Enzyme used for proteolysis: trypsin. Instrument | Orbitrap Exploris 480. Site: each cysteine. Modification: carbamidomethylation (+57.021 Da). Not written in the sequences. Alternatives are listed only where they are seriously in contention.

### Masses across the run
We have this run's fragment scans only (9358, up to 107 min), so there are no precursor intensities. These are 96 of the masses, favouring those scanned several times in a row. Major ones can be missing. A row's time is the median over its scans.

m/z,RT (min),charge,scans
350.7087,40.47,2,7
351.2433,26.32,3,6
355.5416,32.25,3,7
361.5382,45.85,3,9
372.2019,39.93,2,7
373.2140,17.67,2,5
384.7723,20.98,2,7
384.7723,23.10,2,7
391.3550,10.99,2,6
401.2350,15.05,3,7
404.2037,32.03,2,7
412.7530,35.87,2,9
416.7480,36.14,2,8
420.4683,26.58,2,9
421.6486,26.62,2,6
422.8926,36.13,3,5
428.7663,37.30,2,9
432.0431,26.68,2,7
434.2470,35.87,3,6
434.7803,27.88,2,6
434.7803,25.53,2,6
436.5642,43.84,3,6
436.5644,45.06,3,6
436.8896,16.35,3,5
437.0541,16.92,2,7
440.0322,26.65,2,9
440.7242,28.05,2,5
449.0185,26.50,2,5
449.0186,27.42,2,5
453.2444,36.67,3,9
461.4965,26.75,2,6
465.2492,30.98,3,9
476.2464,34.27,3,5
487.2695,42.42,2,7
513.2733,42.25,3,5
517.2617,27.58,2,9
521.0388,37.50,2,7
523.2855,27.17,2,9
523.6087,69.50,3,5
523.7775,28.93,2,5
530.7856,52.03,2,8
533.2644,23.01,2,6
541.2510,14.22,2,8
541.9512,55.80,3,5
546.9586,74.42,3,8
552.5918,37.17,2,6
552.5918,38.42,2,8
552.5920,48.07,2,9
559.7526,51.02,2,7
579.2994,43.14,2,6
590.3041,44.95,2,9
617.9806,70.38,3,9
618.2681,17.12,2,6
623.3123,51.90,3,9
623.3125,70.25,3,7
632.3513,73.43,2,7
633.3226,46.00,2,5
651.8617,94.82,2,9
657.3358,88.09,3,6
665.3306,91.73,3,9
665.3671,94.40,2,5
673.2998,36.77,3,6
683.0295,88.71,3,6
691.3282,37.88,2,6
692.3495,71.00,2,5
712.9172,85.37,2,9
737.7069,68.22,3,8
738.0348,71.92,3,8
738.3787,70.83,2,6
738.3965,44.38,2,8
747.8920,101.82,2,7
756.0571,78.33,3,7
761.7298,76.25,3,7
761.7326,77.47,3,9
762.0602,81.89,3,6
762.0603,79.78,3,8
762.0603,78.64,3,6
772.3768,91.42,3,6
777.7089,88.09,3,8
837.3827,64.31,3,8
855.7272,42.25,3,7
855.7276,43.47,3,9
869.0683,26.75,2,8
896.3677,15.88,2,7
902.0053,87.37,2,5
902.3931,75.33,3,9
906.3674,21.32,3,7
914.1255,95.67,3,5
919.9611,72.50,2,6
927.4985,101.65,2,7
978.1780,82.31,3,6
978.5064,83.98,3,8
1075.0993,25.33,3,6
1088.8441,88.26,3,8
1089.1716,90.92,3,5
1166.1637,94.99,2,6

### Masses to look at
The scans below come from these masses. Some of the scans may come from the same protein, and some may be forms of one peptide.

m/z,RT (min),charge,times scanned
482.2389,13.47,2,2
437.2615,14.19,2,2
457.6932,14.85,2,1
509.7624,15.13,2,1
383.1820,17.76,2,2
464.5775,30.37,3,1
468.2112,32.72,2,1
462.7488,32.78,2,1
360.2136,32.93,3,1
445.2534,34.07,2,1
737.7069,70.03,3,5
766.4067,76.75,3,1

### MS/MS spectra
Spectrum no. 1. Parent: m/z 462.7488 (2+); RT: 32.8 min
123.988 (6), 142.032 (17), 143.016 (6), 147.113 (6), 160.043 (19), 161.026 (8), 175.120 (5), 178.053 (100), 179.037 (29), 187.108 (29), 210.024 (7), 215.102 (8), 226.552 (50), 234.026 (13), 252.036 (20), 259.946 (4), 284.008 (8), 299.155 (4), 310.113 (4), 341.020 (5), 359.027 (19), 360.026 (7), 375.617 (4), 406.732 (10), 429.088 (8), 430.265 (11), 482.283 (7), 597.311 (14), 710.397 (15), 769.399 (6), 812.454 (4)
First choice: DVLDGHLR (75%)
Peak labels:
y1 175.120
a2 187.108
b2 215.102
y5²⁺ 299.155
y4 482.283
y5 597.311
y6 710.397

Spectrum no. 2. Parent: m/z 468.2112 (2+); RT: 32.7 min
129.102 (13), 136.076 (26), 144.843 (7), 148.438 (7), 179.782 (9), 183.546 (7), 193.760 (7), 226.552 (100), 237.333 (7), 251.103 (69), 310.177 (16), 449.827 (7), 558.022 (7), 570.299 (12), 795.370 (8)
First choice: DYSPYYK (45%)
Peak labels:
y1-H2O 129.102
imm Y 136.076
a2 251.103
y2 310.177
y4 570.299

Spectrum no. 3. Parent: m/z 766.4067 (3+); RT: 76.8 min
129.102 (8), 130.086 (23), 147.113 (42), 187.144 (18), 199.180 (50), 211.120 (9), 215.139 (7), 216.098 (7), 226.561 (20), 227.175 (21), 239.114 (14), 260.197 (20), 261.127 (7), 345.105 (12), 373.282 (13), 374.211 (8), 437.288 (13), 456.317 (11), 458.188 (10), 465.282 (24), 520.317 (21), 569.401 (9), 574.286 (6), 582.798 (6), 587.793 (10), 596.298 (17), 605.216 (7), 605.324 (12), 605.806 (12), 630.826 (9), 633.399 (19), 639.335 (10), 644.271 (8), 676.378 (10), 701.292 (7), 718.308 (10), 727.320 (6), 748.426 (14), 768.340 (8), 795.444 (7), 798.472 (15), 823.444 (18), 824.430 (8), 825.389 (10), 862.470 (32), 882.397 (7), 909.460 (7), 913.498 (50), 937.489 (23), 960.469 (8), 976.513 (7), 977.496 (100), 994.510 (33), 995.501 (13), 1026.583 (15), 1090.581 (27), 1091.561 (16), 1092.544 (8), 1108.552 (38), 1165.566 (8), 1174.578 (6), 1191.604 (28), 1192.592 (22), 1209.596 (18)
First choice: ITHRIHW(+3.99)ESASLLRSEETK (35%)
Peak labels:
y1-H2O 129.102
y1-NH3 130.086
y1 147.113
a2 187.144
b2 215.139
b9-NH3²⁺ 574.286
b9²⁺ 582.798

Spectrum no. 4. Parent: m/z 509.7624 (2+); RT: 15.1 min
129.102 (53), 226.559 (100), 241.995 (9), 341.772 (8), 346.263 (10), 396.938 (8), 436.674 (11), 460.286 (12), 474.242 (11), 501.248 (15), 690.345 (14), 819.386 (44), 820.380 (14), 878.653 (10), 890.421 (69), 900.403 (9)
First choice: KAEGDAKGDK (90%)
Peak labels:
y1-H2O 129.102
precursor-NH3²⁺ 501.248
y7 690.345
y8 819.386
y9 890.421

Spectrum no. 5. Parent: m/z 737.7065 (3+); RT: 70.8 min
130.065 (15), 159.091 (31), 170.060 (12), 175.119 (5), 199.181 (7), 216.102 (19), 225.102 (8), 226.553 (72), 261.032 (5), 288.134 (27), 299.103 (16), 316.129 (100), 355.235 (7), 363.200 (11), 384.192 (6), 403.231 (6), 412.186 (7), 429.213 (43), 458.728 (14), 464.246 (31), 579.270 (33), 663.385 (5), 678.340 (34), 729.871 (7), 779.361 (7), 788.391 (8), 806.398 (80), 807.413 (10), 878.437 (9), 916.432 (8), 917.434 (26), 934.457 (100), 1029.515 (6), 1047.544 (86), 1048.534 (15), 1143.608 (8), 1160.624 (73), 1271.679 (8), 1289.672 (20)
First choice: DQVSVATSFDITDENIATKR with an M+1 precursor (65%); or LGEHNIDVLEGNEQFINAAK (10%)
Another sequence also explains some of the peaks.
Peak labels (first sequence):
y1 175.119
b4-H2O 412.186
b8 788.391
b9-H2O 917.434
y9-H2O 1029.515
y9 1047.544
y10-NH3 1143.608
y10 1160.624

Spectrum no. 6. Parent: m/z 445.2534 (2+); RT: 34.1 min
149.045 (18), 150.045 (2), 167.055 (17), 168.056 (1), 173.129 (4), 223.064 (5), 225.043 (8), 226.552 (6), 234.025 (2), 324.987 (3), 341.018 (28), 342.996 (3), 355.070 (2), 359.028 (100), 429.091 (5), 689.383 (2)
First choice: SIVTLDGGK (60%)
Peak labels:
a2 173.129
y7 689.383

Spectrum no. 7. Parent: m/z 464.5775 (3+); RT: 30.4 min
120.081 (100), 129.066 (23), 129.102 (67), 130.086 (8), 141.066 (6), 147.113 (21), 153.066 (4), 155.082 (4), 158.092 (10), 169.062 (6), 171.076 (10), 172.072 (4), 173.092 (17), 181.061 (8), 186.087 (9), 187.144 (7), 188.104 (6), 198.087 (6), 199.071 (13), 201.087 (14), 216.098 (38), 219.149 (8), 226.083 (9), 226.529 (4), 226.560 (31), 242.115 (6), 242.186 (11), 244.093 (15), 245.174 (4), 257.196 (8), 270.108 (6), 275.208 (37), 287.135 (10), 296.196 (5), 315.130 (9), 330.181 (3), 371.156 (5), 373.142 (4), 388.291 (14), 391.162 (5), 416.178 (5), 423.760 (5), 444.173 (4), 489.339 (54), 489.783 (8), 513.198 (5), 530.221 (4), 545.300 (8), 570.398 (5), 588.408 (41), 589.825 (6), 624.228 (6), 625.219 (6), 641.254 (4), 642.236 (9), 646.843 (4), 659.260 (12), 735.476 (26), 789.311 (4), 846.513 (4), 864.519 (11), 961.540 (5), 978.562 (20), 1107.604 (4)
First choice: QSSQRM(+15.99)RQNLK (85%)
Peak labels:
y1-H2O 129.102
y1-NH3 130.086
y1 147.113
a2 188.104
b2-H2O 198.087
b2-NH3 199.071
b2 216.098
y2-H2O 242.186
y8²⁺ 545.300
y7 961.540
Likely interfering peptide: TNAENEFVTIKK (3+), giving y2 275.208, b3 287.135, y3 388.291, b4 416.178, y4 489.339, b5 530.221, y5 588.408, b6 659.260, y6 735.476, y7 864.519, y8 978.562, y9 1107.604

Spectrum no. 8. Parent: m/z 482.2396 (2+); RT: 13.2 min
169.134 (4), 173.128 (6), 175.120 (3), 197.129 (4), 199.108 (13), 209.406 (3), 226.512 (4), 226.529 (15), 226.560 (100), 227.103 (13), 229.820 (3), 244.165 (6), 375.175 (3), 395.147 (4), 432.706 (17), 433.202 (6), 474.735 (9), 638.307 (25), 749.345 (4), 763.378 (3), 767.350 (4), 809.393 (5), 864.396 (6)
First choice: VPEPCHPK (85%)
Peak labels:
a2 169.134
b2 197.129
y2 244.165
y6-H2O²⁺ 375.175
int(PCH) 395.147
y7²⁺ 432.706
y5 638.307
y6-H2O 749.345
y6 767.350
y7 864.396

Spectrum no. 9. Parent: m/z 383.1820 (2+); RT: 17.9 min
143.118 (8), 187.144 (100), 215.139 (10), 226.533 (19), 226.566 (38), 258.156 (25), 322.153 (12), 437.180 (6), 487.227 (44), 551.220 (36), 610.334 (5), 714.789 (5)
First choice: unidentified

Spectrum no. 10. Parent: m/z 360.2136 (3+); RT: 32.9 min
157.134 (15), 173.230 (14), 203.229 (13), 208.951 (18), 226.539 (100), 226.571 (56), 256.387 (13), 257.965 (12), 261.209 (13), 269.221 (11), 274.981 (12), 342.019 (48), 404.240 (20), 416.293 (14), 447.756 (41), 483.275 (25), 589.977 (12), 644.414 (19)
First choice: LASYLEKVR (95%)
Peak labels:
a2 157.134
y6²⁺ 404.240
y7²⁺ 447.756
y8²⁺ 483.275
y5 644.414

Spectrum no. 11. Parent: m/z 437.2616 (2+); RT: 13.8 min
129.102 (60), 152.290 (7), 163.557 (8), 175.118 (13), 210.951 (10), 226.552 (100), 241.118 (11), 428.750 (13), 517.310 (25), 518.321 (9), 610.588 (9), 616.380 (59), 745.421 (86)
First choice: KEVQTLR (85%)
Peak labels:
y1 175.118
b2-NH3 241.118
precursor-NH3²⁺ 428.750
y4 517.310
y5 616.380
y6 745.421

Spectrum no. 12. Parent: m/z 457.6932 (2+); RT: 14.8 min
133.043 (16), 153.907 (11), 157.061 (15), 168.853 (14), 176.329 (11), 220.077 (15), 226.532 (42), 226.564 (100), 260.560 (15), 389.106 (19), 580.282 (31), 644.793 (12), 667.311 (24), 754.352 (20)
First choice: CSSGGFGSR (90%)
Peak labels:
a1 133.043
a2 220.077
y6 580.282
y7 667.311
y8 754.352

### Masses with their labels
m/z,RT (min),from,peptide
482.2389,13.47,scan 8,VPEPCHPK
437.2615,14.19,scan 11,KEVQTLR
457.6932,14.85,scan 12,CSSGGFGSR
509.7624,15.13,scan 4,KAEGDAKGDK
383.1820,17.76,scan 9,no label
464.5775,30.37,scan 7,QSSQRM(+15.99)RQNLK
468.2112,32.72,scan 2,DYSPYYK (only a guess)
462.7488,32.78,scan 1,DVLDGHLR (uncertain)
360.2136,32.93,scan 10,LASYLEKVR
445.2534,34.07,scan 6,SIVTLDGGK (uncertain)
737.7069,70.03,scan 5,DQVSVATSFDITDENIATKR with an M+1 precursor (uncertain)
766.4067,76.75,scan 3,ITHRIHW(+3.99)ESASLLRSEETK (only a guess)